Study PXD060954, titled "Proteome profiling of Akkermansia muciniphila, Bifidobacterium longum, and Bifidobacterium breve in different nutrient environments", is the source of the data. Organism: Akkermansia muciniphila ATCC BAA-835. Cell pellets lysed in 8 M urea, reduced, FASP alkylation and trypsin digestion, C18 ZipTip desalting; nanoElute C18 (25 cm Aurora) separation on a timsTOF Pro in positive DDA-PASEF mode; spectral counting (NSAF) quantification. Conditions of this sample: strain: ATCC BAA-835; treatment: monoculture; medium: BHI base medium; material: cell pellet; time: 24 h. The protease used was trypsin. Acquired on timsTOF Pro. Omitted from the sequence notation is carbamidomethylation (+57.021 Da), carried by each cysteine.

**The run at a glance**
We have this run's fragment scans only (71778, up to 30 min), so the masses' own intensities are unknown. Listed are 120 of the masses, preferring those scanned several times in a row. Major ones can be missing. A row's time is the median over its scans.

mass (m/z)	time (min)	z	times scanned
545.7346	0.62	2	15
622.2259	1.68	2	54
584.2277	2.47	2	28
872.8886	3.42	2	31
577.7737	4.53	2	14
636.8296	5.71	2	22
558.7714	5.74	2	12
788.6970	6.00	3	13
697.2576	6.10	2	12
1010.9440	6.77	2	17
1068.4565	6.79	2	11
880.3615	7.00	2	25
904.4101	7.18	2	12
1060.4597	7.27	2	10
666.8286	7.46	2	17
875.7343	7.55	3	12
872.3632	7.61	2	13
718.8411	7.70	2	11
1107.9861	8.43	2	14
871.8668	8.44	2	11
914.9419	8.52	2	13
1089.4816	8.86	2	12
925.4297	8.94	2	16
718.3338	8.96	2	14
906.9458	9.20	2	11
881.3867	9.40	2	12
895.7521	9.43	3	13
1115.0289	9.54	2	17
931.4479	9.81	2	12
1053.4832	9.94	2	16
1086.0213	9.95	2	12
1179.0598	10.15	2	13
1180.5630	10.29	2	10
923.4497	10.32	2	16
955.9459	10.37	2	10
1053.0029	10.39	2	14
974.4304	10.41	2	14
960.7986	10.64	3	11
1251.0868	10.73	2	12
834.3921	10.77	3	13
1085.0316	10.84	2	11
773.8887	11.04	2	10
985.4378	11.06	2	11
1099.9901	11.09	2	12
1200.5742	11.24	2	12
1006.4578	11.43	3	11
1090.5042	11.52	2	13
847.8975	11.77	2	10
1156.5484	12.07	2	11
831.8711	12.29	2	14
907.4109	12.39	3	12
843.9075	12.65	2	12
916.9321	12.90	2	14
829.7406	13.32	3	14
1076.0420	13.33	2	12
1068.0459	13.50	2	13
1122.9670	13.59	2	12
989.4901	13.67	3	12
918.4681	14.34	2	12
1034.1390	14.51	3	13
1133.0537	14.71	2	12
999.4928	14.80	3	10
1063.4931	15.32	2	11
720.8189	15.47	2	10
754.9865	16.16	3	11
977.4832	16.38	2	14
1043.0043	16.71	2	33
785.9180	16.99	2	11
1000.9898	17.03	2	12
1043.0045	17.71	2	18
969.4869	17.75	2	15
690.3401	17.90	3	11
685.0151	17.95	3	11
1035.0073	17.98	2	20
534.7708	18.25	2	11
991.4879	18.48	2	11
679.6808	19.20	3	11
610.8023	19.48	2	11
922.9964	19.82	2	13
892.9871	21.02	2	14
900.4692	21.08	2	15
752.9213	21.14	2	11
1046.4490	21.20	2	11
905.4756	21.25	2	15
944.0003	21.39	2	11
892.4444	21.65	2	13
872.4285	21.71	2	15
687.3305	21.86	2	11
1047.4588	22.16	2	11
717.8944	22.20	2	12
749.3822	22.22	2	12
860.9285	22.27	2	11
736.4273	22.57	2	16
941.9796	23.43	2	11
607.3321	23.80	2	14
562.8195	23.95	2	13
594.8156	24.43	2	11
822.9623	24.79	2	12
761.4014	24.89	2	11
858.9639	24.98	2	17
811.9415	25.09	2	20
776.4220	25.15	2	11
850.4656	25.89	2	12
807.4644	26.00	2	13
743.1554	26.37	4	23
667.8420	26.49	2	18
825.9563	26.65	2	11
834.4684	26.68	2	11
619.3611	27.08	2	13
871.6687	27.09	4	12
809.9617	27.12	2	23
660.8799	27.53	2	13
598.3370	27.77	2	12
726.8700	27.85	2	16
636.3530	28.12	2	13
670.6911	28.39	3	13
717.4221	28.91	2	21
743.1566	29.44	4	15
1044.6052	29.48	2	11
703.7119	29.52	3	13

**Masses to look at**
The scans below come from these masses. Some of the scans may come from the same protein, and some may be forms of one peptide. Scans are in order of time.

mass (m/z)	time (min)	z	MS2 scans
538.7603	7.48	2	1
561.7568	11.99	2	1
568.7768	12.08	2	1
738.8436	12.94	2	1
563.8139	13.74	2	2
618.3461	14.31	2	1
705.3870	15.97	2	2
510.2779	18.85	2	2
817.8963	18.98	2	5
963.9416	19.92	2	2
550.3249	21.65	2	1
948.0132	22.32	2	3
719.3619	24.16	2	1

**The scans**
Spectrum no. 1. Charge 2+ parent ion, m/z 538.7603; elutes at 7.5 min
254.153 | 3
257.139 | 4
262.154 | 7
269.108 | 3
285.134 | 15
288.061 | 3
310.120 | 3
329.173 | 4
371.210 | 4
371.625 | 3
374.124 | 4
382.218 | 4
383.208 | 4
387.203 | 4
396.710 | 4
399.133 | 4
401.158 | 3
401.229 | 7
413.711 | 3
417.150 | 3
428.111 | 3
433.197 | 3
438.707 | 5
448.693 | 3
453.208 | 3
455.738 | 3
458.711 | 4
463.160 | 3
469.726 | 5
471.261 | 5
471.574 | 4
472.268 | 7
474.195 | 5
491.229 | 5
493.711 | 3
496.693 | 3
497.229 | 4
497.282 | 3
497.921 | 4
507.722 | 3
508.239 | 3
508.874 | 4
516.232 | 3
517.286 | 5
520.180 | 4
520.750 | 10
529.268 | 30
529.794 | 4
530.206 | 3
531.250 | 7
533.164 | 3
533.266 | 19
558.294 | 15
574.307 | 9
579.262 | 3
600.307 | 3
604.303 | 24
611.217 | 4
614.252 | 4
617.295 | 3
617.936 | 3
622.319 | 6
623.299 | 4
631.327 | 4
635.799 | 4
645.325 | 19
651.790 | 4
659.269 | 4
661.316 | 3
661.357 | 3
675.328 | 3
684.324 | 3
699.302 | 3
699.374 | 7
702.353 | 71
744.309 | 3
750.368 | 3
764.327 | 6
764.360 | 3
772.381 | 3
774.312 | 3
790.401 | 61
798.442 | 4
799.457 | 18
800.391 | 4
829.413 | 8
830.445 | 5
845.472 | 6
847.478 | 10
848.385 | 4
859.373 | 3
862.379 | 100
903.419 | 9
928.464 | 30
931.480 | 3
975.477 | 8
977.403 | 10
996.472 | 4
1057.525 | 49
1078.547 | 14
What each peak is: {"y5": 471.261, "y6 +S": 558.294, "y7 +S": 645.325, "y8 +G": 702.353, "y9 +C": 862.379, "y10 +L": 975.477, "y4-H2O": 382.218, "y4-NH3": 383.208, "y8-H2O": 684.324, "b7-H2O": 659.269}
Top candidate: TLCGSSAPAGR (almost certain, 99%)
Protein: YicC family protein (Amuc_1488, B2UL37)

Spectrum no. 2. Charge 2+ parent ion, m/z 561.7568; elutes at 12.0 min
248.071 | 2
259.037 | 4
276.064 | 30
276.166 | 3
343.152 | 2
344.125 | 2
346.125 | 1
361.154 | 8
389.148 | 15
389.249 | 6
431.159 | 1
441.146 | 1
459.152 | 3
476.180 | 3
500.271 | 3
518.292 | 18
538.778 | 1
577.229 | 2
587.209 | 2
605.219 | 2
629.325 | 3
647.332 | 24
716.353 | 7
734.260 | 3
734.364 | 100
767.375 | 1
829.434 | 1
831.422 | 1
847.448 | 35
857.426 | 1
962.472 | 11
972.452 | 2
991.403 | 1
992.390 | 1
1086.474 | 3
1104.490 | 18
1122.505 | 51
What each peak is: {"y2 +TR": 276.166, "y3 +I": 389.249, "y4 +E": 518.292, "y5 +E": 647.332, "y6 +S": 734.364, "y7 +I": 847.448, "y8 +D": 962.472, "b2 +CD": 276.064, "b3 +I": 389.148, "b4 +S": 476.180, "b5 +E": 605.219, "b6 +E": 734.260, "y5-H2O": 629.325, "y6-H2O": 716.353, "y7-H2O": 829.434, "b5-H2O": 587.209, "a2": 248.071, "a3": 361.154, "a5": 577.229, "precursor": 1122.505, "int(SEE)": 346.125}
Top candidate: CDISEEITR (almost certain, 99%)
Protein: YicC family protein (Amuc_1488, B2UL37)

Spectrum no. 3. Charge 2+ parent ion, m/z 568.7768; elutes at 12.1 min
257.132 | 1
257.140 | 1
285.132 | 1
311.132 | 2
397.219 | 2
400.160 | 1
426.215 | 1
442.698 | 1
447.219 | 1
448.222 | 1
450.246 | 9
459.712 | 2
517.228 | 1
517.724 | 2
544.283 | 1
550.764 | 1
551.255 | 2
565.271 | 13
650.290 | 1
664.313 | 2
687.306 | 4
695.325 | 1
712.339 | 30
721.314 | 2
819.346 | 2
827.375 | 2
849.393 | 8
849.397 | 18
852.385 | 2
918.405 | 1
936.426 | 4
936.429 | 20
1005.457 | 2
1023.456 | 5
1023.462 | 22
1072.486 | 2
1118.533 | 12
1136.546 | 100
What each peak is: {"y3 +QFR": 450.246, "y4 +D": 565.271, "y5 +F": 712.339, "y6 +H": 849.397, "y7 +S": 936.429, "y8 +S": 1023.462, "b6": 687.306, "y7-H2O++": 459.712, "y8-H2O": 1005.457, "precursor": 1136.546, "int(HF-CO)": 257.140, "int(HF)": 285.132, "int(HFD)": 400.160}
Top candidate: LSSHFDQFR (almost certain, 99%)
Protein: YicC family protein (Amuc_1488, B2UL37)

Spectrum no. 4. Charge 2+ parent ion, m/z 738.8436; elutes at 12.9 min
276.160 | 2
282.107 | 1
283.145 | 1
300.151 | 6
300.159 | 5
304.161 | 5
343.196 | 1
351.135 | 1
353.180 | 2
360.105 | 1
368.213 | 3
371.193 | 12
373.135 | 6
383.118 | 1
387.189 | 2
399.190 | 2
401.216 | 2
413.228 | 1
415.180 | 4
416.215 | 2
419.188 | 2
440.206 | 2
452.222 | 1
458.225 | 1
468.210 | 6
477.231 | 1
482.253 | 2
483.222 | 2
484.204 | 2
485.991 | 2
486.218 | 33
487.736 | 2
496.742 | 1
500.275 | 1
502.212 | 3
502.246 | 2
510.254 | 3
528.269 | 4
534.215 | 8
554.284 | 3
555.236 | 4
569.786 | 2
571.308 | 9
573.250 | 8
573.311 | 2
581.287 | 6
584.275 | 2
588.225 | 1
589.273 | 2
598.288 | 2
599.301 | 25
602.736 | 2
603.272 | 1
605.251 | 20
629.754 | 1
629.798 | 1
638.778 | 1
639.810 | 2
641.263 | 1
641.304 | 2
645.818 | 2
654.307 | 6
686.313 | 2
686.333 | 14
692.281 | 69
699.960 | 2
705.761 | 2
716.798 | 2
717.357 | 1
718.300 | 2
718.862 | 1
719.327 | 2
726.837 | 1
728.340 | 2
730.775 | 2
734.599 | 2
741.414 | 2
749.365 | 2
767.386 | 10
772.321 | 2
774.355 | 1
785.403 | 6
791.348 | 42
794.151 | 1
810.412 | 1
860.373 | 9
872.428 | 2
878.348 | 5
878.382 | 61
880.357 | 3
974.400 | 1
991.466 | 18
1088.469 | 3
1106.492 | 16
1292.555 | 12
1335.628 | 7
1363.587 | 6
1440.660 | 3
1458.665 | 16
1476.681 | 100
What each peak is: {"y2 +ER": 304.161, "y3 +D": 419.188, "y4 +D": 534.215, "y5 +A": 605.251, "y6 +S": 692.281, "y7 +V": 791.348, "y8 +S": 878.382, "y9 +L": 991.466, "y10 +D": 1106.492, "y11++ +A": 589.273, "y12 +D": 1292.555, "y13 +A": 1363.587, "b4": 371.193, "b5 +D": 486.218, "b6 +L": 599.301, "b7 +S": 686.333, "b8 +V": 785.403, "b9 +S": 872.428, "y5-NH3": 588.225, "y8-H2O": 860.373, "b4-H2O": 353.180, "b5-H2O": 468.210, "b6-H2O": 581.287, "b8-H2O": 767.386, "a4": 343.196, "a5": 458.225, "a6": 571.308, "precursor": 1476.681, "int(DDE)": 360.105, "int(ADAD)": 373.135, "int(ADLS)": 387.189, "int(DADL)": 415.180}
Top candidate: LADADLSVSADDER (almost certain, 99%)
Protein: YicC family protein (Amuc_1488, B2UL37)

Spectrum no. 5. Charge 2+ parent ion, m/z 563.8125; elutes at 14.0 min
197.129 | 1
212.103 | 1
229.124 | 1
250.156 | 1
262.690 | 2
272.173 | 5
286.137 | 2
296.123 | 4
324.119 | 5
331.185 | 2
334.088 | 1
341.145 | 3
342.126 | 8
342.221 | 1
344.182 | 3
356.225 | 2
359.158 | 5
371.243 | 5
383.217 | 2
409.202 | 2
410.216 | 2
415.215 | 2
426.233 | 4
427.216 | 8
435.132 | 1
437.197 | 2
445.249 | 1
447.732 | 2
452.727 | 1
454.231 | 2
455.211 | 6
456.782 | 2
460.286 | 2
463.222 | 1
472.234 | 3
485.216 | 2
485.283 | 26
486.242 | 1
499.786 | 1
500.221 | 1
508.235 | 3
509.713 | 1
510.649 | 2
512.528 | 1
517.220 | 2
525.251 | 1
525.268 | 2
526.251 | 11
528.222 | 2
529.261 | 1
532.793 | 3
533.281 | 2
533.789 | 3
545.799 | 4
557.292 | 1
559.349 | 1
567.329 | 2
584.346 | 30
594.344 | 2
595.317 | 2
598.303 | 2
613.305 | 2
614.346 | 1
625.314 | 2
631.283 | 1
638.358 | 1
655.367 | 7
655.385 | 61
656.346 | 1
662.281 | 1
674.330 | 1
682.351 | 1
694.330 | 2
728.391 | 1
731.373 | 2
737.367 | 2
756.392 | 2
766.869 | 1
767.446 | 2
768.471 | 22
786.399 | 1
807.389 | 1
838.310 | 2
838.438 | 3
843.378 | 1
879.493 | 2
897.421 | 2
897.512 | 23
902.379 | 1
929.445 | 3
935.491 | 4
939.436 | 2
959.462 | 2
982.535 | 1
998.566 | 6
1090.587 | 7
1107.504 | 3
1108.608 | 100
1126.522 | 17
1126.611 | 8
What each peak is: {"y2 +PR": 272.173, "y3 +V": 371.243, "y4 +N": 485.283, "y5 +V": 584.346, "y6 +A": 655.385, "y7 +I": 768.471, "y8 +E": 897.512, "y9 +T": 998.566, "y9++": 499.786, "b3 +QTE": 359.158, "b4 +I": 472.234, "b7 +AVN": 756.392, "y5-NH3": 567.329, "y6-NH3": 638.358, "y8-H2O": 879.493, "b2-H2O": 212.103, "b3-H2O": 341.145, "b3-NH3": 342.126, "b4-H2O": 454.231, "b4-NH3": 455.211, "b5-H2O": 525.268, "b5-NH3": 526.251, "b6-NH3": 625.314, "b8-NH3": 838.438, "b9-NH3": 935.491, "a7": 728.391, "int(VP)": 197.129, "int(TEI)": 344.182}
Top candidate: QTEIAVNVPR (almost certain, 99%)
Protein: YicC family protein (Amuc_1488, B2UL37)

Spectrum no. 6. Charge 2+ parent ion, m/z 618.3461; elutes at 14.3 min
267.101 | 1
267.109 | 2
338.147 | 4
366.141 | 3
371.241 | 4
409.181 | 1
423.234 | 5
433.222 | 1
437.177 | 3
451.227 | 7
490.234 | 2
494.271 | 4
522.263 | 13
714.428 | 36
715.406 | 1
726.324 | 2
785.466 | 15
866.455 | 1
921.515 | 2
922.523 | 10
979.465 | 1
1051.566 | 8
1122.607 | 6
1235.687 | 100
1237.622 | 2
What each peak is: {"y3 +PVR": 371.241, "y6 +PFV": 714.428, "y7 +A": 785.466, "y8 +H": 922.523, "y9 +E": 1051.566, "y10 +A": 1122.607, "b4": 451.227, "b5 +A": 522.263, "b4-H2O": 433.222, "a4": 423.234, "a5": 494.271, "precursor": 1235.687, "int(EH)": 267.109, "int(AEH)": 338.147, "int(AEHA)": 409.181}
Top candidate: IAEHAPFVPVR (almost certain, 99%)
Protein: YicC family protein (Amuc_1488, B2UL37)

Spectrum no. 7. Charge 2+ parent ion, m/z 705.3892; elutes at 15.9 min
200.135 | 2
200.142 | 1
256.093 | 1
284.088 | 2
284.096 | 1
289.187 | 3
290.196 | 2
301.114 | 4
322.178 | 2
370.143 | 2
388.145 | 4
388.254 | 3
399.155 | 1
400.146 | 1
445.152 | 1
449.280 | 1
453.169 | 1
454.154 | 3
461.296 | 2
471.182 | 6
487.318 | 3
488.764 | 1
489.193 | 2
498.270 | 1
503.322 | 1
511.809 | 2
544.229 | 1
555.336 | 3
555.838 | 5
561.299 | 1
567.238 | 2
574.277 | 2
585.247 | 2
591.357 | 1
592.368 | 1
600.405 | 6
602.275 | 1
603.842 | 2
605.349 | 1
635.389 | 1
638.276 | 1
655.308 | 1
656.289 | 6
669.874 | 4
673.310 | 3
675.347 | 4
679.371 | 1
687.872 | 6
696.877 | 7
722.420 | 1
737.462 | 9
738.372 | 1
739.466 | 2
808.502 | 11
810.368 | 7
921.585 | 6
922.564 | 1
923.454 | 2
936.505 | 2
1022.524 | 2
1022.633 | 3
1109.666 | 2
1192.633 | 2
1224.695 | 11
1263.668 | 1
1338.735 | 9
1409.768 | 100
What each peak is: {"y3 +AAK": 289.187, "y4 +V": 388.254, "y5 +V": 487.318, "y6 +L": 600.405, "y7 +H": 737.462, "y8 +A": 808.502, "y9 +L": 921.585, "y9++": 461.296, "y10 +T": 1022.633, "y11 +S": 1109.666, "y11++": 555.336, "y12 +D": 1224.695, "y13 +N": 1338.735, "y13++": 669.874, "b3 +AND": 301.114, "b4 +S": 388.145, "b5 +T": 489.193, "b6 +L": 602.275, "b7 +A": 673.310, "b8 +H": 810.368, "b9 +L": 923.454, "b10 +V": 1022.524, "b11++ +V": 561.299, "b12 +A": 1192.633, "b13 +A": 1263.668, "y12-H2O++": 603.842, "b3-NH3": 284.088, "b5-H2O": 471.182, "b6-NH3": 585.247, "b7-H2O": 655.308, "b7-NH3": 656.289, "a6": 574.277, "precursor-NH3++": 696.877, "precursor": 1409.768, "y11++ isotope": 555.838}
Top candidate: ANDSTLAHLVVAAK (almost certain, 99%)
Protein: YicC family protein (Amuc_1488, B2UL37)

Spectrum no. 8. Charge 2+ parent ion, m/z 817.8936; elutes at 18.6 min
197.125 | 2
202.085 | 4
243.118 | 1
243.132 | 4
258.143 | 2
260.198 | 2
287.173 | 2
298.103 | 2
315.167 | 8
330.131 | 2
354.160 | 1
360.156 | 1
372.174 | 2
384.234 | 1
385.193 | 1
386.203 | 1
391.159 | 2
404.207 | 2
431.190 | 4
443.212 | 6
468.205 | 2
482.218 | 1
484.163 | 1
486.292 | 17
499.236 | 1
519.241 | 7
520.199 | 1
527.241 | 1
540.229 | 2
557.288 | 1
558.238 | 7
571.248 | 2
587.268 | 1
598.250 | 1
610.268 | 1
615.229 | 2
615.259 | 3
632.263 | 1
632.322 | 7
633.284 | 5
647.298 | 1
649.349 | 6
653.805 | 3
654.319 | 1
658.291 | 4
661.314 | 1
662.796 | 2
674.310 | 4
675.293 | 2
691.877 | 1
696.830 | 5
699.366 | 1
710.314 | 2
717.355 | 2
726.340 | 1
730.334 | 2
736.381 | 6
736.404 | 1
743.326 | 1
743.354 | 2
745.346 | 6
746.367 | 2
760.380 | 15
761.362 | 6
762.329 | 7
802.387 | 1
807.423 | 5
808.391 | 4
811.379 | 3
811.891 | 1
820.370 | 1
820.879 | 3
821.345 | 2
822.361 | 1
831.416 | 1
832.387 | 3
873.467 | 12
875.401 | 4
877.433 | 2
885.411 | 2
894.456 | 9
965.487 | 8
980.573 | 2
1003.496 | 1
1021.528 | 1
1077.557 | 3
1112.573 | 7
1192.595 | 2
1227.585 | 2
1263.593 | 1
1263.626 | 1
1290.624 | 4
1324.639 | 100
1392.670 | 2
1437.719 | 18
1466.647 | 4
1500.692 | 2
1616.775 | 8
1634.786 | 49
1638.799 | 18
What each peak is: {"y3 +EQK": 404.207, "y4 +D": 519.241, "y5 +L": 632.322, "y6 +Q": 760.380, "y7 +L": 873.467, "y9 +GF": 1077.557, "y10 +D": 1192.595, "y11 +A": 1263.626, "y12 +E": 1392.670, "y12++": 696.830, "y13++ +E": 761.362, "b2 +LE": 243.132, "b3 +E": 372.174, "b4 +A": 443.212, "b5 +D": 558.238, "b6 +G": 615.259, "b7 +F": 762.329, "b8 +L": 875.401, "y2-NH3": 258.143, "y3-H2O": 386.203, "y6-NH3": 743.354, "y8-NH3": 1003.496, "b3-H2O": 354.160, "b5-H2O": 540.229, "a6": 587.268, "precursor": 1634.786, "int(EEA)": 330.131, "int(ADGF)": 391.159}
Top candidate: LEEADGFLQLDEQK (almost certain, 99%)
Protein: YicC family protein (Amuc_1488, B2UL37)

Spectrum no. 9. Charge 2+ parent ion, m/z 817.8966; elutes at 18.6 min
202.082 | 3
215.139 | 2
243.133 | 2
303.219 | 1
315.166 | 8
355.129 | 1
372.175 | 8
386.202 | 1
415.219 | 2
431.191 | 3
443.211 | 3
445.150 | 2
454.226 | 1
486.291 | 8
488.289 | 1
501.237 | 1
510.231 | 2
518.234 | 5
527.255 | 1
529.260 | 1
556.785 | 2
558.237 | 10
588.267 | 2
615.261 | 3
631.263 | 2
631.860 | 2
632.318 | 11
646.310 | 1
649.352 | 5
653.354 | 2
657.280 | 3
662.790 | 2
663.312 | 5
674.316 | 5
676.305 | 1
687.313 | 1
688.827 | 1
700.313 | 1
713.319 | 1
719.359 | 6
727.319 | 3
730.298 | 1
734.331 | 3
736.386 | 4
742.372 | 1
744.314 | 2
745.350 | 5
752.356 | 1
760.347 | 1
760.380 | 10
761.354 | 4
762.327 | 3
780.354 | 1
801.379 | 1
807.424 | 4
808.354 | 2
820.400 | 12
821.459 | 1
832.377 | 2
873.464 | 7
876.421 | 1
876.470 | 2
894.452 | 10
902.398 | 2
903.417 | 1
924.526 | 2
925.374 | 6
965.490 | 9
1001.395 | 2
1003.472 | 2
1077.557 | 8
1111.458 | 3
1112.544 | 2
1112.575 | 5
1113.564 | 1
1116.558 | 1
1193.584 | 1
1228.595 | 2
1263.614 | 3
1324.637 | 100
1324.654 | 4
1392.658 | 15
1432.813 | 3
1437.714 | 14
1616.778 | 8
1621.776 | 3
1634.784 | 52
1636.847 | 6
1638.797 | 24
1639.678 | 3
The same precursor as scan 8 and at about the same time. The peaks in common include that scan's b7, y5, y6, y7, y9, y11, y12 and y13++.
What each peak is: {"y5": 632.318, "y6 +Q": 760.380, "y7 +L": 873.464, "y9 +GF": 1077.557, "y11 +AD": 1263.614, "y12 +E": 1392.658, "y13++ +E": 761.354, "b2 +LE": 243.133, "b3 +E": 372.175, "b4 +A": 443.211, "b5 +D": 558.237, "b6 +G": 615.261, "b7 +F": 762.327, "b9 +LQ": 1003.472, "b10 +L": 1116.558, "y3-H2O": 386.202, "y6-H2O": 742.372, "b7-H2O": 744.314, "a2": 215.139, "a4": 415.219, "a7": 734.331, "precursor": 1634.784}
Top candidate: LEEADGFLQLDEQK (almost certain, 99%)
Protein: YicC family protein (Amuc_1488, B2UL37)

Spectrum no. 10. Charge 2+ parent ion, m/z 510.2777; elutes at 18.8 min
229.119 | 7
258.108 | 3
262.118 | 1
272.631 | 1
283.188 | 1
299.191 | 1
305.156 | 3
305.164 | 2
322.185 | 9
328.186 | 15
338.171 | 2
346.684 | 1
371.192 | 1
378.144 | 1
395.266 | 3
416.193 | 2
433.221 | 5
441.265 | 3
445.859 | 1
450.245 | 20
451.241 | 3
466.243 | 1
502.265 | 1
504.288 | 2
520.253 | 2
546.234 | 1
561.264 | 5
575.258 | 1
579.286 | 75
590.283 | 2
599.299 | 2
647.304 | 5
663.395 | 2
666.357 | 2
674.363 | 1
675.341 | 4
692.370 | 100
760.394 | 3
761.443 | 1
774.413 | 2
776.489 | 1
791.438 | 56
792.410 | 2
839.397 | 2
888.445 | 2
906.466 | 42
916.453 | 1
What each peak is: {"y2 +FR": 322.185, "y3 +Q": 450.245, "y4 +E": 579.286, "y5 +L": 692.370, "y5++": 346.684, "y6 +V": 791.438, "y7 +D": 906.466, "b2 +LD": 229.119, "b3 +V": 328.186, "b4 +L": 441.265, "y3-NH3": 433.221, "y5-H2O": 674.363, "y5-NH3": 675.341, "y5-NH3++": 338.171, "y6-NH3": 774.413, "y7-H2O": 888.445, "int(EQ)": 258.108, "int(LEQ)": 371.192}
Top candidate: LDVLEQFR (almost certain, 99%)
Protein: YicC family protein (Amuc_1488, B2UL37)

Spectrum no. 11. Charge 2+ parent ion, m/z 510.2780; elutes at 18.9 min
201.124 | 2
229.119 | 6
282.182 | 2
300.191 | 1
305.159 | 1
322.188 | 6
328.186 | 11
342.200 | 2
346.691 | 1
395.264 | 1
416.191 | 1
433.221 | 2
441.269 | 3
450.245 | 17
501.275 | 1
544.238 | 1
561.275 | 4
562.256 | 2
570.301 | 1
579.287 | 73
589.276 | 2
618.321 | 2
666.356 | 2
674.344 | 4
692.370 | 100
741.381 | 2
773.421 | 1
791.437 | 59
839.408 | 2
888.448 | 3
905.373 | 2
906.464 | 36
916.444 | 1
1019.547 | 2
The same precursor as scan 10 and at about the same time. The peaks in common include that scan's b4, y2, y3, y4, y5, y5++, y6 and y7.
What each peak is: {"y2 +FR": 322.188, "y3 +Q": 450.245, "y4 +E": 579.287, "y5 +L": 692.370, "y5++": 346.691, "y6 +V": 791.437, "y7 +D": 906.464, "b2 +LD": 229.119, "b3 +V": 328.186, "b4 +L": 441.269, "y2-NH3": 305.159, "y3-NH3": 433.221, "y4-H2O": 561.275, "y4-NH3": 562.256, "y6-H2O": 773.421, "y7-H2O": 888.448, "a2": 201.124, "a3": 300.191, "precursor-H2O++": 501.275, "precursor": 1019.547, "int(VLE)": 342.200}
Top candidate: LDVLEQFR (almost certain, 99%)
Protein: YicC family protein (Amuc_1488, B2UL37)

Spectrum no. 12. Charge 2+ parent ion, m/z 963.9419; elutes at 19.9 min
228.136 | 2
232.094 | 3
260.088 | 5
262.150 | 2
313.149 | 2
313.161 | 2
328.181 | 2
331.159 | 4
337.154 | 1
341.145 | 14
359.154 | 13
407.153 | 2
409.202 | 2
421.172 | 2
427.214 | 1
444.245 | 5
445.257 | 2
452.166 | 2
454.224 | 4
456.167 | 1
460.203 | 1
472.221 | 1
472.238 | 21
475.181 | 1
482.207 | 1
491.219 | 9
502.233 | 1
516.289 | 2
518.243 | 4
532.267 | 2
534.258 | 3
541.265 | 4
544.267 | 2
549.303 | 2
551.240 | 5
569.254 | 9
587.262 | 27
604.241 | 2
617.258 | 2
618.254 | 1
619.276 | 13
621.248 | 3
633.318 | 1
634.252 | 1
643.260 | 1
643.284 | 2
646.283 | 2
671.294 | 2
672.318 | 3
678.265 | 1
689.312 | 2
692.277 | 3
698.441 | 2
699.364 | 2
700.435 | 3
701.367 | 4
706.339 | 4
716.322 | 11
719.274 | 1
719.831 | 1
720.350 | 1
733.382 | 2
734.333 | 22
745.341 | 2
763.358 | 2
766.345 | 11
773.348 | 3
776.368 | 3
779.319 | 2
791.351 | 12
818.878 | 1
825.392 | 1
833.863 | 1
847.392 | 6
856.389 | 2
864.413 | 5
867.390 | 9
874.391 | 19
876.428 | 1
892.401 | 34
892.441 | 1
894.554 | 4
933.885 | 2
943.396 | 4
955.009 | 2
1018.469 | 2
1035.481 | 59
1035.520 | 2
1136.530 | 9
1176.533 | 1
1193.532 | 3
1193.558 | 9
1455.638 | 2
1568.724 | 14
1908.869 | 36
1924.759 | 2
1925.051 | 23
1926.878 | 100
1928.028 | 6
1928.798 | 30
What each peak is: nothing assigned
Top candidate: no reliable match

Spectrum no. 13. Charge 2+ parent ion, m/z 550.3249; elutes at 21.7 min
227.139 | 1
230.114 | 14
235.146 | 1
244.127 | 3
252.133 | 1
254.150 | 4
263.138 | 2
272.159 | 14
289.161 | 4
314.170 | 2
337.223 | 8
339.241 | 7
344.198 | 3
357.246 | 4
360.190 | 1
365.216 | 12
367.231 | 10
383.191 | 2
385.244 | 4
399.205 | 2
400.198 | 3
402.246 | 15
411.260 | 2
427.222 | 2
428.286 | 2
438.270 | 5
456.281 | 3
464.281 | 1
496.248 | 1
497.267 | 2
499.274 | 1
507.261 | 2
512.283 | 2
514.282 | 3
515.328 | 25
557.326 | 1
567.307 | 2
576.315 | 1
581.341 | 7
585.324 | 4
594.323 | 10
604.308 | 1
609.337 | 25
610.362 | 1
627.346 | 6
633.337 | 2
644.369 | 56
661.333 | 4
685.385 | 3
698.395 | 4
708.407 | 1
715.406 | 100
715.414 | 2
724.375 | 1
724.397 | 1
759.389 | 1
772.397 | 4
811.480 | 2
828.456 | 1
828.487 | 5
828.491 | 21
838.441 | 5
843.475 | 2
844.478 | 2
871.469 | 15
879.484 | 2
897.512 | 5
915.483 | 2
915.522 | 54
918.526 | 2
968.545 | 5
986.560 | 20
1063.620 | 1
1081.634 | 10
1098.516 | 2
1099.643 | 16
What each peak is: {"y2 +NR": 289.161, "y3 +L": 402.246, "y4 +L": 515.328, "y5 +E": 644.369, "y6 +A": 715.406, "y7 +L": 828.491, "y8 +S": 915.522, "y9 +A": 986.560, "b3 +LAS": 272.159, "b4 +L": 385.244, "b5 +A": 456.281, "b6 +E": 585.324, "b8 +LL": 811.480, "y5-NH3": 627.346, "y8-H2O": 897.512, "y9-H2O": 968.545, "b3-H2O": 254.150, "b4-H2O": 367.231, "b5-H2O": 438.270, "b6-H2O": 567.307, "a4": 357.246, "a5": 428.286, "a6": 557.326, "precursor": 1099.643, "int(LAE)": 314.170}
Top candidate: LASLAELLNR (almost certain, 99%)
Protein: YicC family protein (Amuc_1488, B2UL37)

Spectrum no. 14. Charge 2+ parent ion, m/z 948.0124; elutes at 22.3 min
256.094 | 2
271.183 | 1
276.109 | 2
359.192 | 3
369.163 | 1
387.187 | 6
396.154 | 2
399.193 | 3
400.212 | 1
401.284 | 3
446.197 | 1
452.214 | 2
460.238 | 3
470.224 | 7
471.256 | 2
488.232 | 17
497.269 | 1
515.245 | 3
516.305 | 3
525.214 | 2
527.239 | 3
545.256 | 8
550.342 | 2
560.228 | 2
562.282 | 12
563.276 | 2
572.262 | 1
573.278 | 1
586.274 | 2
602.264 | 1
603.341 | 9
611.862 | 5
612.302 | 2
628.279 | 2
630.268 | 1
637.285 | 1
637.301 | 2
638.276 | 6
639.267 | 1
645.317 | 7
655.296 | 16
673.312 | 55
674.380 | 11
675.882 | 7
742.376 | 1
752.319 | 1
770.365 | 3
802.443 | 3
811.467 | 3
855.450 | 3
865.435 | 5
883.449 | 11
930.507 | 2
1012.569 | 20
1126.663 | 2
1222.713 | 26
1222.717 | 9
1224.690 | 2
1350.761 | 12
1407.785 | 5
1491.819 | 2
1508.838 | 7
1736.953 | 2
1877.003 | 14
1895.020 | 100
What each peak is: {"y3 +LLR": 401.284, "y4 +D": 516.305, "y5 +S": 603.341, "y6 +A": 674.380, "y7 +Q": 802.443, "y9 +PL": 1012.569, "y11 +PL": 1222.717, "y11++": 611.862, "y12 +Q": 1350.761, "y12++": 675.882, "y13 +G": 1407.785, "y14 +T": 1508.838, "y15++ +L": 811.467, "y16 +D": 1736.953, "b4": 387.187, "b5 +T": 488.232, "b6 +G": 545.256, "b7 +Q": 673.312, "b8 +P": 770.365, "b9 +L": 883.449, "y14-NH3": 1491.819, "b3-H2O": 256.094, "b5-H2O": 470.224, "b6-H2O": 527.239, "b7-H2O": 655.296, "b9-H2O": 865.435, "a4": 359.192, "a5": 460.238, "a7": 645.317, "a9": 855.450, "precursor": 1895.020, "int(PLQAS)": 497.269}
Top candidate: ASDLTGQPLPLQASDLLR (almost certain, 99%)
Protein: YicC family protein (Amuc_1488, B2UL37)

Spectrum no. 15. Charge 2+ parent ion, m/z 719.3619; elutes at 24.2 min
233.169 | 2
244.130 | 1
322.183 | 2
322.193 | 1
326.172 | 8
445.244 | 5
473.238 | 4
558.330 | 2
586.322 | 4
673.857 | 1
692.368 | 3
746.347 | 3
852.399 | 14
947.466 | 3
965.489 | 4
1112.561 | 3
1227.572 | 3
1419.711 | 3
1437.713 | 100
What each peak is: {"y2 +FR": 322.183, "y5 +QEI": 692.368, "y6 +C": 852.399, "y7 +L": 965.489, "y8 +F": 1112.561, "y9 +D": 1227.572, "b3 +PLD": 326.172, "b4 +F": 473.238, "b5 +L": 586.322, "b6 +C": 746.347, "y7-H2O": 947.466, "a4": 445.244, "a5": 558.330, "precursor": 1437.713}
Top candidate: PLDFLCQEIFR (almost certain, 99%)
Protein: YicC family protein (Amuc_1488, B2UL37)

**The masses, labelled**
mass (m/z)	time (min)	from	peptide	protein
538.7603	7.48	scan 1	TLCGSSAPAGR	YicC family protein (B2UL37)
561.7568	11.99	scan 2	CDISEEITR	YicC family protein (B2UL37)
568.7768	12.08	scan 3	LSSHFDQFR	YicC family protein (B2UL37)
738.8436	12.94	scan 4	LADADLSVSADDER	YicC family protein (B2UL37)
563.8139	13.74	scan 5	QTEIAVNVPR	YicC family protein (B2UL37)
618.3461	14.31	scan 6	IAEHAPFVPVR	YicC family protein (B2UL37)
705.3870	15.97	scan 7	ANDSTLAHLVVAAK	YicC family protein (B2UL37)
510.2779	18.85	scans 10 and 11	LDVLEQFR	YicC family protein (B2UL37)
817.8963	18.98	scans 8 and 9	LEEADGFLQLDEQK	YicC family protein (B2UL37)
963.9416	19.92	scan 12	unknown	-
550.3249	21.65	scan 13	LASLAELLNR	YicC family protein (B2UL37)
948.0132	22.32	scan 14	ASDLTGQPLPLQASDLLR	YicC family protein (B2UL37)
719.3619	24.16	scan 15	PLDFLCQEIFR	YicC family protein (B2UL37)

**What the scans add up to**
- Scans 1, 2, 3, 4, 5, 6, 7, 8, 9, 10, 11, 13, 14 and 15: 12 peptides of YicC family protein (Amuc_1488, B2UL37). These scans cover residues 30-39, 70-111, 162-169, 172-182, 191-204, 216-255 and 264-277 of its 291 residues.